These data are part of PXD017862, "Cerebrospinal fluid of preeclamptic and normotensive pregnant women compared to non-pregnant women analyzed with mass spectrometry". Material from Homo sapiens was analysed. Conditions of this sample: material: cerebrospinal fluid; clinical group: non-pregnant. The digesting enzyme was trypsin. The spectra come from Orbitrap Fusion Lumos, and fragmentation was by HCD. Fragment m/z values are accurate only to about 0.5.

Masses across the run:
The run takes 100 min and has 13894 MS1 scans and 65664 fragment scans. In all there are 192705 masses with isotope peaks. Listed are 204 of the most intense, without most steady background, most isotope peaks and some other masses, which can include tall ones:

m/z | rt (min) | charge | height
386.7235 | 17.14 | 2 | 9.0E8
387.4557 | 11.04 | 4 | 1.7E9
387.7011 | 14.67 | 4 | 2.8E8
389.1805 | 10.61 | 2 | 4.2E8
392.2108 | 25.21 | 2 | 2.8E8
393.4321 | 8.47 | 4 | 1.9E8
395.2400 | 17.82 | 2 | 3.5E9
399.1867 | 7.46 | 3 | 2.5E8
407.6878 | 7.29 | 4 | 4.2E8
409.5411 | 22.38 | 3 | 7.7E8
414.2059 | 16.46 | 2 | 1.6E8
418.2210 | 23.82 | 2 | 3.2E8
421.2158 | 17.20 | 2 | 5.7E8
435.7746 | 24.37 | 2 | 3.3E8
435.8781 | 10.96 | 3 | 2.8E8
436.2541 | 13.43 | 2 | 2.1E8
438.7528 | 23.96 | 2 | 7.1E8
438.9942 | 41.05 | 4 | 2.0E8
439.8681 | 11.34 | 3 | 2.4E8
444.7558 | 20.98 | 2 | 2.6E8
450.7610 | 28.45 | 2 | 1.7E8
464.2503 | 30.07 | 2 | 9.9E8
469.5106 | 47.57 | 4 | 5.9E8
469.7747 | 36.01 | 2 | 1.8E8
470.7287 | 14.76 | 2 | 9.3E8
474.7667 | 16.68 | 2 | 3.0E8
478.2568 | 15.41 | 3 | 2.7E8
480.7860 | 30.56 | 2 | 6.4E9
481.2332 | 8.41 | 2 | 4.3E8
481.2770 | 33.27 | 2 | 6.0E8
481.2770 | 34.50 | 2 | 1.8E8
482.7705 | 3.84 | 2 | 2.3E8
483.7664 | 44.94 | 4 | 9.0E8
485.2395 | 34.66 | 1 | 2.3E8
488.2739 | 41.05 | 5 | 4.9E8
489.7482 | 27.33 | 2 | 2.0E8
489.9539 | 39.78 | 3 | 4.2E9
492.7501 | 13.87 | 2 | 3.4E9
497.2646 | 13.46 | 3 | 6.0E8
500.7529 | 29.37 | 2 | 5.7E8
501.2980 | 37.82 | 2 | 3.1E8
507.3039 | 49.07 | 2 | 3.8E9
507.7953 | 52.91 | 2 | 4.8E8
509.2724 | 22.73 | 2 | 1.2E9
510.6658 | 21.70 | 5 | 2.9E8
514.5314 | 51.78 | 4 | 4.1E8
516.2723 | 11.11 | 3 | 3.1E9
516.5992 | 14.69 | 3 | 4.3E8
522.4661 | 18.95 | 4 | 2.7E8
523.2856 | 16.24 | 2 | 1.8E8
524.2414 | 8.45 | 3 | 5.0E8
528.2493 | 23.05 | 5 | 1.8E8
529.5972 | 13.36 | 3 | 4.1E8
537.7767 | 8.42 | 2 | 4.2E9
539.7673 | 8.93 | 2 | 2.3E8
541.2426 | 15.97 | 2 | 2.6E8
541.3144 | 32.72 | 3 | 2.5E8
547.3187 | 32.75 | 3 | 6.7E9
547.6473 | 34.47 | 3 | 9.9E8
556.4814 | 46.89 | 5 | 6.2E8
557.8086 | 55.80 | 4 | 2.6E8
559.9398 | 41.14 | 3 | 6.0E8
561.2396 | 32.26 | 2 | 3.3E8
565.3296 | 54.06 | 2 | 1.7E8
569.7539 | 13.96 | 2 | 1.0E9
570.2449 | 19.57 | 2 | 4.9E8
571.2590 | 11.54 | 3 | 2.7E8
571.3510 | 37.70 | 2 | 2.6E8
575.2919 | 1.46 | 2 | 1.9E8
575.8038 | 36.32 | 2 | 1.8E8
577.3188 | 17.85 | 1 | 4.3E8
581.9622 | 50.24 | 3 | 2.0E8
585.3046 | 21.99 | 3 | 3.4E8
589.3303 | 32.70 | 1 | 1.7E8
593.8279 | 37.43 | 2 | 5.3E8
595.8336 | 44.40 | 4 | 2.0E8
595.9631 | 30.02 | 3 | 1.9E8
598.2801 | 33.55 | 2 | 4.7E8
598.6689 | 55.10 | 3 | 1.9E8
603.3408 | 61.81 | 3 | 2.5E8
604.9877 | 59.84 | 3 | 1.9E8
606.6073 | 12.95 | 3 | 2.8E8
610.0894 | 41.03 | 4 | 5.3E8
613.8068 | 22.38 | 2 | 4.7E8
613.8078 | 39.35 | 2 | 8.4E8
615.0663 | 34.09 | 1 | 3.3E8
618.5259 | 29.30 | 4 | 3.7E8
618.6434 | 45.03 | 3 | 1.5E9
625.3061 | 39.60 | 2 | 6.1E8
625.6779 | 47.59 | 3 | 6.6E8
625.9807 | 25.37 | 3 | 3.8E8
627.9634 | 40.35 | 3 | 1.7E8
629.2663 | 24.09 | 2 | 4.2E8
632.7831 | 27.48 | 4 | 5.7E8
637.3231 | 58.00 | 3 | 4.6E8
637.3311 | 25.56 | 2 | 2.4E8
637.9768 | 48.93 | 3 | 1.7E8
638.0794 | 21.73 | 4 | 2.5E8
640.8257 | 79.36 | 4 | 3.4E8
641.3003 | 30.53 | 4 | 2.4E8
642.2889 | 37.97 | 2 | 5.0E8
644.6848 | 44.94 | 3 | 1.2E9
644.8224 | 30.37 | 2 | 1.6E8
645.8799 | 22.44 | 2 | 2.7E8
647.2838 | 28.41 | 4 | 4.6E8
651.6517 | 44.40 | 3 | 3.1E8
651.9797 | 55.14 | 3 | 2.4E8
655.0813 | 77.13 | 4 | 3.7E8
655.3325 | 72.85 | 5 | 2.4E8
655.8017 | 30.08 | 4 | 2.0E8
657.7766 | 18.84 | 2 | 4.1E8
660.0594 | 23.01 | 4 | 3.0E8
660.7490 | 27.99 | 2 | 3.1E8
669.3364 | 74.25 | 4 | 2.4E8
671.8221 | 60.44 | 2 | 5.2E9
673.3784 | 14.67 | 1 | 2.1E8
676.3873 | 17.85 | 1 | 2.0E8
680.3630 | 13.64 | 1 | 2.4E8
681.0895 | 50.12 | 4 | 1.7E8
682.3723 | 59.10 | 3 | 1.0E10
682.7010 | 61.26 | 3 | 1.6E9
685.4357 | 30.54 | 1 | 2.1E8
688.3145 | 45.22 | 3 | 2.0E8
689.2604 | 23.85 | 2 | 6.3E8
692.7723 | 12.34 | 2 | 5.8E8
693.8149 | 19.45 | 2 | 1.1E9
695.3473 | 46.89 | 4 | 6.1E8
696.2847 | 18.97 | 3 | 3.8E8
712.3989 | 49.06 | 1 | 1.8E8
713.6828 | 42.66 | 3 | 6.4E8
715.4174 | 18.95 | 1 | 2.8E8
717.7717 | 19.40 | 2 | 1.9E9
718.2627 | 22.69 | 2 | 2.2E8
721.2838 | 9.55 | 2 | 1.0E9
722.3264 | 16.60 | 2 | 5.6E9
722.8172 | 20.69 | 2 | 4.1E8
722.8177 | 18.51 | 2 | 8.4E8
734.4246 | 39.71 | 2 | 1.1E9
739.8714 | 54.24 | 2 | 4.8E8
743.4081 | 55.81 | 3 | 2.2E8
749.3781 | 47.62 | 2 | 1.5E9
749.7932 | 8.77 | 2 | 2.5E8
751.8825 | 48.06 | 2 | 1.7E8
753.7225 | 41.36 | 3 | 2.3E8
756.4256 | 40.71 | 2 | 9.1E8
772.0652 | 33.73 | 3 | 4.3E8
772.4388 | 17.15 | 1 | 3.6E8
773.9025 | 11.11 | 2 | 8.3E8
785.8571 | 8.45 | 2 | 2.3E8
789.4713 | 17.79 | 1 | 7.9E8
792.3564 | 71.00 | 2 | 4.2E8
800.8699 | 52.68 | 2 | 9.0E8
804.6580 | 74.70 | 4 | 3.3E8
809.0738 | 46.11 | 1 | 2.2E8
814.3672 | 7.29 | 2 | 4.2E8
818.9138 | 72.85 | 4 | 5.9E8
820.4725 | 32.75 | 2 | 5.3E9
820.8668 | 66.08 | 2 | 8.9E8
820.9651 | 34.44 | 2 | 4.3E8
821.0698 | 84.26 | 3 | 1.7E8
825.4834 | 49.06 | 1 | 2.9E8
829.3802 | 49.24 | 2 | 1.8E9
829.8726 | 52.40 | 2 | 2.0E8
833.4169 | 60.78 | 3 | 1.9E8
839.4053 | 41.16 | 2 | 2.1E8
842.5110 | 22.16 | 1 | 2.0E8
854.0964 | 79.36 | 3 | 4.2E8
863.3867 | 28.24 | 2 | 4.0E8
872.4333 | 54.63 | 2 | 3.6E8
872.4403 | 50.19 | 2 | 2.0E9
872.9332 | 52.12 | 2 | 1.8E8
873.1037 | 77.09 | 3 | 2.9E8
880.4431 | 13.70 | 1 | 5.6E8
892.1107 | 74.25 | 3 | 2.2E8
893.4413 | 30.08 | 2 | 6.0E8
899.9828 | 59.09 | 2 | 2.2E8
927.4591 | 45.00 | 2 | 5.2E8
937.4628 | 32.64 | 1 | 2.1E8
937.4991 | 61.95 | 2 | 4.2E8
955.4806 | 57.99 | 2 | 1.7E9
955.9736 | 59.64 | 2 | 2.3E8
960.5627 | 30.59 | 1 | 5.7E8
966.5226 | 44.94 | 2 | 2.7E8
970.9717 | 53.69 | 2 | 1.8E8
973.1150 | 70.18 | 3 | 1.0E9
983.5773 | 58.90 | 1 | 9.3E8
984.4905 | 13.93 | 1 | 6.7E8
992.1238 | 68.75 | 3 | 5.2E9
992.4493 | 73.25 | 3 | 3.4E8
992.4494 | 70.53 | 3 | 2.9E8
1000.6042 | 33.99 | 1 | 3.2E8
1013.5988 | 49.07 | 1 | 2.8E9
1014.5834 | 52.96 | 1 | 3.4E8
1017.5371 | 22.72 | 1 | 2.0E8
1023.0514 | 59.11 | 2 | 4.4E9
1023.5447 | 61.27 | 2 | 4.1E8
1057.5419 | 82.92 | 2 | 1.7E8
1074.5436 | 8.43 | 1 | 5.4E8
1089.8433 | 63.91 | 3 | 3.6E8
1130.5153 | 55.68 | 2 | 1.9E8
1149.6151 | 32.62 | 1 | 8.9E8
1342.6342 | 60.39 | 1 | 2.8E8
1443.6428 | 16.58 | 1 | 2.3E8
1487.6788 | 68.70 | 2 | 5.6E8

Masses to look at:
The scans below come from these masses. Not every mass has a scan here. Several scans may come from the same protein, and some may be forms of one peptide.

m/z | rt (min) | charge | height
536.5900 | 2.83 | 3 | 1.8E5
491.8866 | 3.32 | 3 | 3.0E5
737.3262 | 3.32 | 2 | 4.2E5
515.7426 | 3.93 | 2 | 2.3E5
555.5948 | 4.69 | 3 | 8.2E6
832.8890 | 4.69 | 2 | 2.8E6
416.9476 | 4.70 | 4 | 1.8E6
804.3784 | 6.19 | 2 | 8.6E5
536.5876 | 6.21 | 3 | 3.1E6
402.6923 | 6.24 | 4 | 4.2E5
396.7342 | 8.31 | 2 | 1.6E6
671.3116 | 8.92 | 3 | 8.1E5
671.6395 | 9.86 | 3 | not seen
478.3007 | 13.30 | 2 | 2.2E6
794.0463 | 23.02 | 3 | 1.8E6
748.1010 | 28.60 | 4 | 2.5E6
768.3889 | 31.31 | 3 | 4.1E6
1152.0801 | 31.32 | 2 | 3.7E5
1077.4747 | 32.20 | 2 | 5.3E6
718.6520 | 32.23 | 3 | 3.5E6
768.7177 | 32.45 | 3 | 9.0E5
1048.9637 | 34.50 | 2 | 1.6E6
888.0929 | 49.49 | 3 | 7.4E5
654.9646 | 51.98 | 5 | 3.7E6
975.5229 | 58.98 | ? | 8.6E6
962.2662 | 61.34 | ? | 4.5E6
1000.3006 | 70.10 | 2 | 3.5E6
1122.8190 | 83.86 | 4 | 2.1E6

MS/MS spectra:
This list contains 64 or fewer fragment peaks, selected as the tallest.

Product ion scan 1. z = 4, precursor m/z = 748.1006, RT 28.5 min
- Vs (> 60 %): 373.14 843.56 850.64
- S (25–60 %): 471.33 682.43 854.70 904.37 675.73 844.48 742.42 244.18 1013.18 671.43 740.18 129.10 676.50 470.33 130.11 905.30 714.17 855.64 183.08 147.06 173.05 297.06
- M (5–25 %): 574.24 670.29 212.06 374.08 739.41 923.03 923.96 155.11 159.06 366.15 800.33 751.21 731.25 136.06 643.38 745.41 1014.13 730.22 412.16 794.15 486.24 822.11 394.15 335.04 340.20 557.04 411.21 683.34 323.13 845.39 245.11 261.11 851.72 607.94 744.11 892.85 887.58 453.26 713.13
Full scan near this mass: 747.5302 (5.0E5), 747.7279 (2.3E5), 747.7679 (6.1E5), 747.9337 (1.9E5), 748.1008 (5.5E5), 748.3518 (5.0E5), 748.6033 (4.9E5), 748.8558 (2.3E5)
Rank 1: EANNYEEDPNKPTSWTENQAGKIPEK
How sure: 99%
Protein: Secretogranin-3 (SCG3, Q8WXD2)
Peak labels: 147.06: y1 +K, 373.14: y3 +PE, 486.24: y4 +I, 671.43: y6 +GK, 742.42: y7 +A, 607.94: y11²⁺, 843.56: y15²⁺, 1013.18: y18²⁺ +PNK, 675.73: y18³⁺, 800.33: y21³⁺ +EED, 854.70: y22³⁺ +Y, 129.10: y1-H2O, 183.08: b2-H2O, 297.06: b3-H2O, 411.21: b4-H2O, 412.16: b4-NH3, 574.24: b5-H2O, 173.05: a2, 136.06: Y immonium, 159.06: W immonium, 374.08: y3 isotope

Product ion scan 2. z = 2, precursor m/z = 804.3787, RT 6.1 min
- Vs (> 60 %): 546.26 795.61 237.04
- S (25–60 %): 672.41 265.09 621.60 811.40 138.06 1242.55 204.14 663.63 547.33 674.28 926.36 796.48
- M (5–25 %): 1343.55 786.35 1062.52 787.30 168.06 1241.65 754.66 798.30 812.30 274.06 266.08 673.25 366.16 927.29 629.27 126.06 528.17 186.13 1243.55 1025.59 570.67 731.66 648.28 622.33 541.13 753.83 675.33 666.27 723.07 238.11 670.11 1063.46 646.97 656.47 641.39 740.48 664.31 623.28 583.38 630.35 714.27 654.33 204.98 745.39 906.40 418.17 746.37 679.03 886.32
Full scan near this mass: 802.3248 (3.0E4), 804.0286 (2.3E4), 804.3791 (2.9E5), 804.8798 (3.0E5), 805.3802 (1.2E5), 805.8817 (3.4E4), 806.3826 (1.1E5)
Rank 1: TYTCNVDHKPSNTK
How sure: 99%
Protein: Immunoglobulin heavy constant gamma 2 (IGHG2, P01859) (or a close relative)
Peak labels: 546.26: y5, 674.28: y6 +K, 811.40: y7 +H, 926.36: y8 +D, 1025.59: y9 +V, 1242.55: y11 +CN, 621.60: y11²⁺, 672.41: y12²⁺ +T, 753.83: y13²⁺ +Y, 265.09: b2 +TY, 366.16: b3 +T, 1062.52: b9, 664.31: b6-H2O, 237.04: a2, 654.33: a6, 1343.55: y12 or b12-NH3, 795.61: precursor-H2O²⁺, 547.33: y5 isotope, 675.33: y6 isotope, 812.30: y7 isotope, 927.29: y8 isotope, 1063.46: b9 isotope, 1243.55: y11 isotope

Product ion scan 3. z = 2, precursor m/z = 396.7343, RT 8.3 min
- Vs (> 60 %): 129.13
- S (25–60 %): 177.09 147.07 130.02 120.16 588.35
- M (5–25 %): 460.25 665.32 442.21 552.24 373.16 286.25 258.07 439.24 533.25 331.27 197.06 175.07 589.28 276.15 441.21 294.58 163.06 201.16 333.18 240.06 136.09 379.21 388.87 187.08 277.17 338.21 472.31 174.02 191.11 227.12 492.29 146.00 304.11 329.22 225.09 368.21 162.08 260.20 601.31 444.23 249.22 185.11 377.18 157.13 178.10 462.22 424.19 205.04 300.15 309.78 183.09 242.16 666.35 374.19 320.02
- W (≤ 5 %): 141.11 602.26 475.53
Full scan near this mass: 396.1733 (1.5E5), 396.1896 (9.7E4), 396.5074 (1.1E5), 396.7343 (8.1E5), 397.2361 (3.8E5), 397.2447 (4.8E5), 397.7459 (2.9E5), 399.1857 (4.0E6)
Rank 1: GFKEALK
How sure: 99%
Protein: Beta-1,4-glucuronyltransferase 1 (B4GAT1, O43505)
Peak labels: 147.07: y1 +K, 260.20: y2 +L, 331.27: y3 +A, 460.25: y4 +E, 588.35: y5 +K, 294.58: y5²⁺, 205.04: b2 +GF, 333.18: b3 +K, 462.22: b4 +E, 533.25: b5 +A, 129.13: y1-H2O, 242.16: y2-H2O, 442.21: y4-H2O, 187.08: b2-H2O, 444.23: b4-H2O, 177.09: a2, 120.16: F immonium, 589.28: y5 isotope

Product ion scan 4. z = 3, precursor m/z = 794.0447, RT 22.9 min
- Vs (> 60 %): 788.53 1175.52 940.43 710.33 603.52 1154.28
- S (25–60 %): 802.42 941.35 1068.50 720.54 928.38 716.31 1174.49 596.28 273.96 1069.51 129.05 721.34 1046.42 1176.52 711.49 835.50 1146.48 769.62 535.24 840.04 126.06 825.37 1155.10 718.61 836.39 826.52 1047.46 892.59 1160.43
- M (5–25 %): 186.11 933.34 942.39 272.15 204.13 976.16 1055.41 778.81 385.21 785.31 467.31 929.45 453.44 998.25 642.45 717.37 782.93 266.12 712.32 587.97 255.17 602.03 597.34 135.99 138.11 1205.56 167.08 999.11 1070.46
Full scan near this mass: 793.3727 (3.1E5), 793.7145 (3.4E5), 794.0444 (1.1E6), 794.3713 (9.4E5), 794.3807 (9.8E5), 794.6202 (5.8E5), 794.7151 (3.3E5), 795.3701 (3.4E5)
Rank 1: none found

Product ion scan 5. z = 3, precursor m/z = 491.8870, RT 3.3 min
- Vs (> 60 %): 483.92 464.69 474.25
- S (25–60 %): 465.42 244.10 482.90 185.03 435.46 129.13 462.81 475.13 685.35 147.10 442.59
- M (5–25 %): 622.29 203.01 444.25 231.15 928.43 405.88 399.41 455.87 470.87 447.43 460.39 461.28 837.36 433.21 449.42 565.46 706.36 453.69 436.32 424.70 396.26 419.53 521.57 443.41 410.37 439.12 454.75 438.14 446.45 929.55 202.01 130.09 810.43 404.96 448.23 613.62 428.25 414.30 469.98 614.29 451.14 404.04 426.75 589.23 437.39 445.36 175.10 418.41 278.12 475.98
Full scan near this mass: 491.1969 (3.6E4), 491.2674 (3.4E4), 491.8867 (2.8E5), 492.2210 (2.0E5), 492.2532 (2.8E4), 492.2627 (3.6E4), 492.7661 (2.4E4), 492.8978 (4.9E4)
Rank 1: DDNSNPGGKTDEPK
How sure: 99%
Protein: Secretogranin-3 (SCG3, Q8WXD2)
Peak labels: 147.10: y1 +K, 244.10: y2 +P, 589.23: y5 +TDE, 928.43: y9, 464.69: y9²⁺, 565.46: y11²⁺ +SN, 622.29: y12²⁺ +N, 231.15: b2 +DD, 129.13: y1-H2O, 203.01: a2, 929.55: y9 isotope

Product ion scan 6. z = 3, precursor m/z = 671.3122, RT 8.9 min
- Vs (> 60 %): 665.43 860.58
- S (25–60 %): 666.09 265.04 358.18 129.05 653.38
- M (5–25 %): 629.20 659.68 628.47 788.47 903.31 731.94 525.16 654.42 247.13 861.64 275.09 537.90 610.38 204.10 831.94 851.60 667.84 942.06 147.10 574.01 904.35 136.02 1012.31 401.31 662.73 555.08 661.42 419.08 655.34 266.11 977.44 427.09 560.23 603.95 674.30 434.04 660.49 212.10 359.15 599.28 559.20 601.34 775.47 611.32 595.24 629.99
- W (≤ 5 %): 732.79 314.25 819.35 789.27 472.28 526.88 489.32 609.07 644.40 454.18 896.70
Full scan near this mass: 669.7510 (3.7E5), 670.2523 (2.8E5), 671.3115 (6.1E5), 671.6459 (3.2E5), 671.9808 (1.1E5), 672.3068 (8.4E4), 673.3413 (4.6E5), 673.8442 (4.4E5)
Rank 1: EYGSLKDSTKDDNSNPGGK
How sure: 99%
Protein: Secretogranin-3 (SCG3, Q8WXD2)
Peak labels: 147.10: y1 +K, 204.10: y2 +G, 358.18: y4 +PG, 472.28: y5 +N, 559.20: y6 +S, 903.31: y9 +DDN, 610.38: y12²⁺ +STK, 667.84: y13²⁺ +D, 731.94: y14²⁺ +K, 831.94: y16²⁺ +SL, 860.58: y17²⁺ +G, 574.01: y17³⁺, 942.06: y18²⁺ +Y, 628.47: y18³⁺, 129.05: y1-H2O, 454.18: y5-H2O, 851.60: y17-H2O²⁺, 275.09: b2-H2O, 419.08: b4-H2O, 265.04: a2, 788.47: y8 or y15²⁺, 665.43: precursor-H2O³⁺, 136.02: Y immonium, 359.15: y4 isotope, 904.35: y9 isotope

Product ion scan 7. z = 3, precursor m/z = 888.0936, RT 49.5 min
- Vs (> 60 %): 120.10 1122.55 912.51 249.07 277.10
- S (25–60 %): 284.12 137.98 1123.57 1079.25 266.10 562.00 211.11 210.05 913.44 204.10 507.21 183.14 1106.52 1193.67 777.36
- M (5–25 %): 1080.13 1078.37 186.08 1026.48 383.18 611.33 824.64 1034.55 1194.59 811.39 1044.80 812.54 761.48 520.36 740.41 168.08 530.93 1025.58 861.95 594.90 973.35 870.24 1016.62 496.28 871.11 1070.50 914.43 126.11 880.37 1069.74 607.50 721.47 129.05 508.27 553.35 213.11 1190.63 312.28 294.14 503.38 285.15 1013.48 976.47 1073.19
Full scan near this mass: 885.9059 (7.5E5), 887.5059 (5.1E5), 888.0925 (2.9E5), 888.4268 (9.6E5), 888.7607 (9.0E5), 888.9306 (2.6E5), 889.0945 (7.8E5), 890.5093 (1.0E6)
Rank 1: FQ(deam)DDPDGLHQLDGTPLTAEDIVHK
How sure: 98%
Protein: Secretogranin-3 (SCG3, Q8WXD2)
Peak labels: 284.12: y2 +HK, 383.18: y3 +V, 496.28: y4 +I, 611.33: y5 +D, 740.41: y6 +E, 811.39: y7 +A, 912.51: y8 +T, 1025.58: y9 +L, 1122.55: y10 +P, 562.00: y10²⁺, 1193.67: y22²⁺, 277.10: b2 +FQ(deam), 507.21: b4 +DD, 129.05: y1-H2O, 266.10: y2-H2O, 249.07: a2, 1026.48: b9 or b19²⁺, 120.10: F immonium, 913.44: y8 isotope, 1123.57: y10 isotope

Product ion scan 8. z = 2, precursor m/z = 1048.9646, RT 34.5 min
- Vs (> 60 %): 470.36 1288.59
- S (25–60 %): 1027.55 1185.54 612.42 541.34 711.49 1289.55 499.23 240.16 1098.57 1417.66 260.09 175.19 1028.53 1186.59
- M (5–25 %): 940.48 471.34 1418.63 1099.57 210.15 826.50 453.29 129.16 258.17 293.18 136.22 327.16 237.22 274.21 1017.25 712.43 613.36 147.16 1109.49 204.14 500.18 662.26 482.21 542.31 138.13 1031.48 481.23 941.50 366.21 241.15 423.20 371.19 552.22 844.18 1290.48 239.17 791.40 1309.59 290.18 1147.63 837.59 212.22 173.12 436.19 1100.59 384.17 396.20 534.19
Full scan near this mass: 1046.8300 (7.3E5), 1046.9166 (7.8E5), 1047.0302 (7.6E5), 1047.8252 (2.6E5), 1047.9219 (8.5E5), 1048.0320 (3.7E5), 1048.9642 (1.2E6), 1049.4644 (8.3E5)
Rank 1: EQSGDYECSASNDVAAPVVR
How sure: 99%
Protein: Neurotrimin (NTM, Q9P121)
Peak labels: 175.19: y1 +R, 274.21: y2 +V, 470.36: y4 +PV, 541.34: y5 +A, 612.42: y6 +A, 711.49: y7 +V, 826.50: y8 +D, 940.48: y9 +N, 1027.55: y10 +S, 1098.57: y11 +A, 1185.54: y12 +S, 1288.59: y13 +C, 1417.66: y14 +E, 258.17: b2 +EQ, 453.29: y4-NH3, 240.16: b2-H2O, 327.16: b3-H2O, 384.17: b4-H2O, 499.23: b5-H2O, 662.26: b6-H2O, 136.22: Y immonium, 471.34: y4 isotope, 542.31: y5 isotope, 613.36: y6 isotope, 712.43: y7 isotope, 941.50: y9 isotope, 1028.53: y10 isotope, 1099.57: y11 isotope, 1186.59: y12 isotope, 1289.55: y13 isotope, 1418.63: y14 isotope

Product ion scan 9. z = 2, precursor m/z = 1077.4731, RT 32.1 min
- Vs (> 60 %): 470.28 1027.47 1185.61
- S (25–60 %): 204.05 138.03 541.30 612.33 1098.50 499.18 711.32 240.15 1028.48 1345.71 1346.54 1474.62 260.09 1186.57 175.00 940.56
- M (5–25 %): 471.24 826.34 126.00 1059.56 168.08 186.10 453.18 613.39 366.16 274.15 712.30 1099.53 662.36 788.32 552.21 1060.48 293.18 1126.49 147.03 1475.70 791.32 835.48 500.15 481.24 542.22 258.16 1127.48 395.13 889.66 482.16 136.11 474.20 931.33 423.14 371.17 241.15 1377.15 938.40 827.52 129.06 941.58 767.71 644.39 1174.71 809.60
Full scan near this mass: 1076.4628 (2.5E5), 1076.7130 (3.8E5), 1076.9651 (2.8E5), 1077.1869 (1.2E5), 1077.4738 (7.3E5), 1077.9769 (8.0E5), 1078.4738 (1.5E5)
Against scan 8, the neutral mass is about 57.02 Da heavier. Shared peaks include scan 8's y5, y6, y7, y8, y9, y10, y11 and y12. Moved by the same mass: that scan's y13 to 1345.71, y14 to 1474.62.
Rank 1: EQSGDYEC(cam)SASNDVAAPVVR
How sure: 99%
Protein: Neurotrimin (NTM, Q9P121)
Peak labels: 175.00: y1 +R, 274.15: y2 +V, 470.28: y4 +PV, 541.30: y5 +A, 612.33: y6 +A, 711.32: y7 +V, 826.34: y8 +D, 940.56: y9 +N, 1027.47: y10 +S, 1098.50: y11 +A, 1185.61: y12 +S, 1345.71: y13 +C(cam), 1474.62: y14 +E, 258.16: b2 +EQ, 453.18: y4-NH3, 499.18: b5-H2O, 791.32: b7-H2O, 136.11: Y immonium, 471.24: y4 isotope, 542.22: y5 isotope, 613.39: y6 isotope, 712.30: y7 isotope, 827.52: y8 isotope, 941.58: y9 isotope, 1028.48: y10 isotope, 1099.53: y11 isotope, 1186.57: y12 isotope, 1346.54: y13 isotope, 1475.70: y14 isotope

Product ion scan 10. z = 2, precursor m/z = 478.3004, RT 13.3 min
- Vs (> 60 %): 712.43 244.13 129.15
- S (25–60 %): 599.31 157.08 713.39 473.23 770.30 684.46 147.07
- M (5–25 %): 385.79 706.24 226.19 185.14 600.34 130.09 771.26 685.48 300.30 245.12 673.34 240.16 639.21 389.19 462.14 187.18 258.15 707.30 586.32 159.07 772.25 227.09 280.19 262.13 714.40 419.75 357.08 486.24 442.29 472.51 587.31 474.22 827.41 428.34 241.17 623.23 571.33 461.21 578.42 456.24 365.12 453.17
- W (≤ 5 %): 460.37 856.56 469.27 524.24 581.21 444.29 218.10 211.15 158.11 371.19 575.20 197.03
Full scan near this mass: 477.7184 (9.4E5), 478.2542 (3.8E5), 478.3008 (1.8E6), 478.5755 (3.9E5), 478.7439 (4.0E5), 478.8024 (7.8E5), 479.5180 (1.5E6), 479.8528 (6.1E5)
Rank 1: TREVLLPK
How sure: 75%
Other possibilities: ENKVKIPK, probability 15%
The fragments do not clearly separate these candidates.
Peak labels (top candidate): 147.07: y1 +K, 244.13: y2 +P, 357.08: y3 +L, 258.15: b2 +TR, 486.24: b4 +EV, 599.31: b5 +L, 300.30: b5²⁺, 712.43: b6 +L, 129.15: y1-H2O, 226.19: y2-H2O, 240.16: b2-H2O, 581.21: b5-H2O, 571.33: a5, 600.34: b5 isotope, 713.39: b6 isotope

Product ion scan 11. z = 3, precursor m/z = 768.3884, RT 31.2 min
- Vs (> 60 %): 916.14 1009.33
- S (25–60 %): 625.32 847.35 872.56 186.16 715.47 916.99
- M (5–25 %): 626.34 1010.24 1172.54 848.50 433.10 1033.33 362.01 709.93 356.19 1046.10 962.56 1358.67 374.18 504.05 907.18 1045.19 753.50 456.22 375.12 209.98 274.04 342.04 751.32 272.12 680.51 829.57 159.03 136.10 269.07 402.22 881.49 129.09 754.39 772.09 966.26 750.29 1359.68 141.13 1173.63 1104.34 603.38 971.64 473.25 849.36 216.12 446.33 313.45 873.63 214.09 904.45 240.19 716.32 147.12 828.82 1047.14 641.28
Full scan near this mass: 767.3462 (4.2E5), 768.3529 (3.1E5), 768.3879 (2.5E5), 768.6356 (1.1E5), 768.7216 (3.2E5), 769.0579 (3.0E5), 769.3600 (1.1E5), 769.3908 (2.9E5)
Rank 1: ASQSVSSNLAWYQQKPGQAPR
How sure: 99%
Protein: Immunoglobulin kappa variable 3-15 (IGKV3-15, P01624) (or a close relative)
Peak labels: 272.12: y2 +PR, 625.32: y6, 753.50: y7 +K, 881.49: y8 +Q, 1172.54: y10 +YQ, 1358.67: y11 +W, 715.47: y12²⁺ +A, 772.09: y13²⁺ +L, 828.82: y14²⁺ +N, 872.56: y15²⁺ +S, 916.14: y16²⁺ +S, 1009.33: y18²⁺ +SV, 374.18: b4, 473.25: b5 +V, 141.13: b2-H2O, 269.07: b3-H2O, 356.19: b4-H2O, 456.22: b5-NH3, 136.10: Y immonium, 1173.63: y10 isotope, 1359.68: y11 isotope

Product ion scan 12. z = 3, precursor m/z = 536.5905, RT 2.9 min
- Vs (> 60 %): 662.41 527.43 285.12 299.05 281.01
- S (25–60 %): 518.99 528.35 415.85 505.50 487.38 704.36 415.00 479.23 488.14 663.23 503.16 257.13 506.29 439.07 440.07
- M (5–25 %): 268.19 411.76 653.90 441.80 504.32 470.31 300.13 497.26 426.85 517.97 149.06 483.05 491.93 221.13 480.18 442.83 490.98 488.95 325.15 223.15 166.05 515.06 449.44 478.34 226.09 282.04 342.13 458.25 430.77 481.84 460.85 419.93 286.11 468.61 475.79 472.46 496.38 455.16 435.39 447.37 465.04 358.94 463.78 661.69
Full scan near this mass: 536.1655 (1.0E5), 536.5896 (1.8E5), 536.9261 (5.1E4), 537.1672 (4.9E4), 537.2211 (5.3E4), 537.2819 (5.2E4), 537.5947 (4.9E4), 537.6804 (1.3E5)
Rank 1: unassigned

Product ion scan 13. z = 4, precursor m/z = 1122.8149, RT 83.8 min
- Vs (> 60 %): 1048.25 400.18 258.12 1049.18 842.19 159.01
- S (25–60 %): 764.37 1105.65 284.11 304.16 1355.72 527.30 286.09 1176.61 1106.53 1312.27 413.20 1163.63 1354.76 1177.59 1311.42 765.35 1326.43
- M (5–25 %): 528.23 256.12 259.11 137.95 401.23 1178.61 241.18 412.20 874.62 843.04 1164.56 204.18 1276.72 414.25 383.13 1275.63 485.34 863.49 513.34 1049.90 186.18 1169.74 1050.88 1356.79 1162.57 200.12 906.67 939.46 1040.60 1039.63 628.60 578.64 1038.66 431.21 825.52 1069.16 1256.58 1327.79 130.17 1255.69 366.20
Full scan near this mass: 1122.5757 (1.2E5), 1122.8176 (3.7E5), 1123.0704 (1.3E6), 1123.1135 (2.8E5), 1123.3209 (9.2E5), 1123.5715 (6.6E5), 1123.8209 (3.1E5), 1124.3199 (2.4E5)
Rank 1: WVNLPEESLLRPAYVVPWQDPWEPFYVAGGKVPTFDER with an M+1 precursor
How sure: 30%
Other possibilities: WVNLPEESLLRPAYVVPWQ(deam)DPWEPFYVAGGKVPTFDER, probability 30%; WVNLPEESLLR(cit)PAYVVPWQDPWEPFYVAGGKVPTFDER, probability 5%; something else, probability 35%
Protein: Beta-1,4-glucuronyltransferase 1 (B4GAT1, O43505), if the peptide is right
Peak labels (top candidate): 304.16: y2 +ER, 284.11: y4²⁺ +FD, 764.37: y6 +PT, 863.49: y7 +V, 1176.61: y11, 1275.63: y12 +V, 906.67: y16²⁺, 1048.25: y18²⁺ +PW, 1169.74: y20²⁺ +QD, 1311.42: y22²⁺ +PW, 874.62: y22³⁺, 286.09: b2 +WV, 400.18: b3 +N, 513.34: b4 +L, 1163.63: b10-H2O, 258.12: a2, 383.13: b3-NH3 or y6²⁺, 842.19: y21³⁺ or y15²⁺, 1105.65: y10 or y19²⁺, 159.01: W immonium, 401.23: b3 isotope, 765.35: y6 isotope, 1177.59: y11 isotope

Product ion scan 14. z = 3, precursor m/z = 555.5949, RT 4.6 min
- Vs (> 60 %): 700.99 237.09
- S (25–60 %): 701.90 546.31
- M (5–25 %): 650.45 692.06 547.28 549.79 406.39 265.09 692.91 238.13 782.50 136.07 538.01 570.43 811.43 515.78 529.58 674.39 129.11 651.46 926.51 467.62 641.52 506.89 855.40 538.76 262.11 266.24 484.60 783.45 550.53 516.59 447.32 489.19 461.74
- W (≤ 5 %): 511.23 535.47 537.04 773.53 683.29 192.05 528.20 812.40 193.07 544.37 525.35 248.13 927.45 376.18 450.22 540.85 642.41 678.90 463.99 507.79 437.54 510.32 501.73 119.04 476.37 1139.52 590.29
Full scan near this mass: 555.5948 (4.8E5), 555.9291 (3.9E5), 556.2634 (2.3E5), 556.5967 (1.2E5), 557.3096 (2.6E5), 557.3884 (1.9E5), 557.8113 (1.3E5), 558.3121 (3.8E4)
Relative to scan 2, the neutral mass is about 57.02 Da heavier. Shared peaks include scan 2's b2, y5, y6, y7 and y8. Shifted by that mass, divided by the ion's charge: scan 2's y11²⁺ to 650.45, y12²⁺ to 700.99, y13²⁺ to 782.50.
Rank 1: TYTC(cam)NVDHKPSNTK
How sure: 99%
Protein: Immunoglobulin heavy constant gamma 2 (IGHG2, P01859) (or a close relative)
Peak labels: 248.13: y2 +TK, 546.31: y5 +PSN, 674.39: y6 +K, 811.43: y7 +H, 406.39: y7²⁺, 926.51: y8 +D, 463.99: y8²⁺, 1139.52: y10 +NV, 570.43: y10²⁺, 650.45: y11²⁺ +C(cam), 700.99: y12²⁺ +T, 782.50: y13²⁺ +Y, 265.09: b2 +TY, 129.11: y1-H2O, 692.06: y12-H2O²⁺, 237.09: a2, 549.79: precursor-H2O³⁺, 136.07: Y immonium, 812.40: y7 isotope, 927.45: y8 isotope

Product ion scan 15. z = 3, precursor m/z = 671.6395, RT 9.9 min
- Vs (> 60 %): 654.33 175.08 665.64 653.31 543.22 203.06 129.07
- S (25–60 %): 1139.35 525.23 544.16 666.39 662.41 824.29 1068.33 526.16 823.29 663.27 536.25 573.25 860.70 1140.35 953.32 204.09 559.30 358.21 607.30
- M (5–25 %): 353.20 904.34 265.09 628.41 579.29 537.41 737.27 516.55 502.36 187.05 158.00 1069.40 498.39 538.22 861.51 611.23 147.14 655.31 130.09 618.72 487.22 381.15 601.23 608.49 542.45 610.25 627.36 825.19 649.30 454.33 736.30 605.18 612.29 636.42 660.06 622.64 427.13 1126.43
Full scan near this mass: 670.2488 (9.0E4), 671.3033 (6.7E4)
Compared with scan 6, the neutral mass is about 0.98 Da heavier. The peaks in common include that scan's y1, y4, y6 and y17²⁺.
Rank 1: EYGSLKDSTKDDN(deam)SNPGGK
How sure: 60%
Other possibilities: EYGSLKDSTKDDNSN(deam)PGGK, probability 5%; something else, probability 35%
These differ only in where the modification sits.
Protein: Secretogranin-3 (SCG3, Q8WXD2), if the peptide is right
Peak labels (top candidate): 147.14: y1 +K, 358.21: y4 +PGG, 559.30: y6 +SN, 904.34: y9 +DDN(deam), 611.23: y12²⁺ +STK, 860.70: y17²⁺, 129.07: y1-H2O, 187.05: y2-NH3, 454.33: y5-H2O, 265.09: a2, 665.64: precursor-H2O³⁺

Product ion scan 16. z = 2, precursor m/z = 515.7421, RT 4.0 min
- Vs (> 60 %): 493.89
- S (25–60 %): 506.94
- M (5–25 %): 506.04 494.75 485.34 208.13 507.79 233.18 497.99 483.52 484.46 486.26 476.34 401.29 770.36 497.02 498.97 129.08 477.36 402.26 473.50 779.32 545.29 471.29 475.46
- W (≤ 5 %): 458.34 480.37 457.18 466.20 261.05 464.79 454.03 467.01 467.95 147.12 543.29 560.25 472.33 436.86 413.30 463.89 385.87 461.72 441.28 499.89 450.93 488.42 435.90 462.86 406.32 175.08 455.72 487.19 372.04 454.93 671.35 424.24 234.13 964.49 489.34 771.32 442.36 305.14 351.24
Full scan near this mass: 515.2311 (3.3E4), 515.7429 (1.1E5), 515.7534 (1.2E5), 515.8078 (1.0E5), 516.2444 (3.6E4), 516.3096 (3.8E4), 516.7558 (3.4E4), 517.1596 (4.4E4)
Rank 1: no peptide assigned

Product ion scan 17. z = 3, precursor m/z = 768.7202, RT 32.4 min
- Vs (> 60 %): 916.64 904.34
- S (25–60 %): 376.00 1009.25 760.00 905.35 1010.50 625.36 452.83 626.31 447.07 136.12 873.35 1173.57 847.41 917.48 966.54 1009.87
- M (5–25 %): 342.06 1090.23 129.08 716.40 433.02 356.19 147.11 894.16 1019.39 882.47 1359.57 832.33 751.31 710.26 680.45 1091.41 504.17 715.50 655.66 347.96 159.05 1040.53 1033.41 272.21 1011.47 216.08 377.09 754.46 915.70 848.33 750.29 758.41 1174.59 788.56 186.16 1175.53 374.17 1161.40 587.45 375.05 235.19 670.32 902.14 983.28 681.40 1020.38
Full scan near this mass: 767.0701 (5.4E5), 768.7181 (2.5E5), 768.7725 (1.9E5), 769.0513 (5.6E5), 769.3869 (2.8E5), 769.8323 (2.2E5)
Rank 1: ASQSVSSNLAWYQQ(deam)KPGQAPR
How sure: 50%
Other possibilities: ASQSVSSNLAWYQQKPGQ(deam)APR, probability 40%
These differ only in where the modification sits.
Protein: Immunoglobulin kappa variable 3-15 (IGKV3-15, P01624) (or a close relative)
Peak labels (top candidate): 272.21: y2 +PR, 625.36: y6, 882.47: y8 +Q(deam)K, 1173.57: y10 +YQ, 587.45: y10²⁺, 1359.57: y11 +W, 680.45: y11²⁺, 873.35: y15²⁺, 916.64: y16²⁺ +S, 1009.25: y18²⁺ +SV, 374.17: b4, 356.19: b4-H2O, 136.12: Y immonium, 1174.59: y10 isotope

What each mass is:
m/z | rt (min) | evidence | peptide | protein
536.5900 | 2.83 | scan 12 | unknown | -
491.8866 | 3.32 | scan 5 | DDNSNPGGKTDEPK | SCG3
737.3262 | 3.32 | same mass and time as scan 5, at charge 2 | DDNSNPGGKTDEPK | SCG3
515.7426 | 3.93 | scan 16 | unknown | -
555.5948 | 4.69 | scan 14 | TYTC(cam)NVDHKPSNTK | IGHG2 (or a close relative)
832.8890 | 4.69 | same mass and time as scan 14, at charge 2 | TYTC(cam)NVDHKPSNTK | IGHG2 (or a close relative)
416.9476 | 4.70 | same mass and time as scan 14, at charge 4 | TYTC(cam)NVDHKPSNTK | IGHG2 (or a close relative)
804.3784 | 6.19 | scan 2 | TYTCNVDHKPSNTK | IGHG2 (or a close relative)
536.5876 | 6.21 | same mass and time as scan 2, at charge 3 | TYTCNVDHKPSNTK | IGHG2 (or a close relative)
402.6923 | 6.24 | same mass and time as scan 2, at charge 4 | TYTCNVDHKPSNTK | IGHG2 (or a close relative)
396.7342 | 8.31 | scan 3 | GFKEALK | B4GAT1
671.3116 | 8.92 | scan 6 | EYGSLKDSTKDDNSNPGGK | SCG3
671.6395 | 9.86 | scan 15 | EYGSLKDSTKDDN(deam)SNPGGK (uncertain) | SCG3, if the peptide is right
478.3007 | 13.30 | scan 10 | TREVLLPK (uncertain) | -
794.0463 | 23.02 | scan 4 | unknown | -
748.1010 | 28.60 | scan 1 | EANNYEEDPNKPTSWTENQAGKIPEK | SCG3
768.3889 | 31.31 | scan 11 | ASQSVSSNLAWYQQKPGQAPR | IGKV3-15 (or a close relative)
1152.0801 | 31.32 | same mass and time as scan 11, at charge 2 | ASQSVSSNLAWYQQKPGQAPR | IGKV3-15 (or a close relative)
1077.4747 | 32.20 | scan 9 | EQSGDYEC(cam)SASNDVAAPVVR | NTM
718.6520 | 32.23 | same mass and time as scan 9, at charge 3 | EQSGDYEC(cam)SASNDVAAPVVR | NTM
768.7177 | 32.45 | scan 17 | ASQSVSSNLAWYQQ(deam)KPGQAPR (site uncertain) | IGKV3-15 (or a close relative)
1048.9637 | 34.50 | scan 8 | EQSGDYECSASNDVAAPVVR | NTM
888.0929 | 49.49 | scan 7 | FQ(deam)DDPDGLHQLDGTPLTAEDIVHK | SCG3
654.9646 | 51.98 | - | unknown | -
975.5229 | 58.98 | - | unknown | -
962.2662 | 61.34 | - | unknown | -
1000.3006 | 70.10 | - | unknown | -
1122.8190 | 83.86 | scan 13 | WVNLPEESLLRPAYVVPWQDPWEPFYVAGGKVPTFDER with an M+1 precursor (only a guess) | B4GAT1, if the peptide is right

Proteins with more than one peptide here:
- Scans 1, 5, 6 and 7: 4 peptides of Secretogranin-3 (SCG3, Q8WXD2). These scans cover residues 131-154, 204-229 and 379-402 of its 468 residues. Scan 15 may belong here too.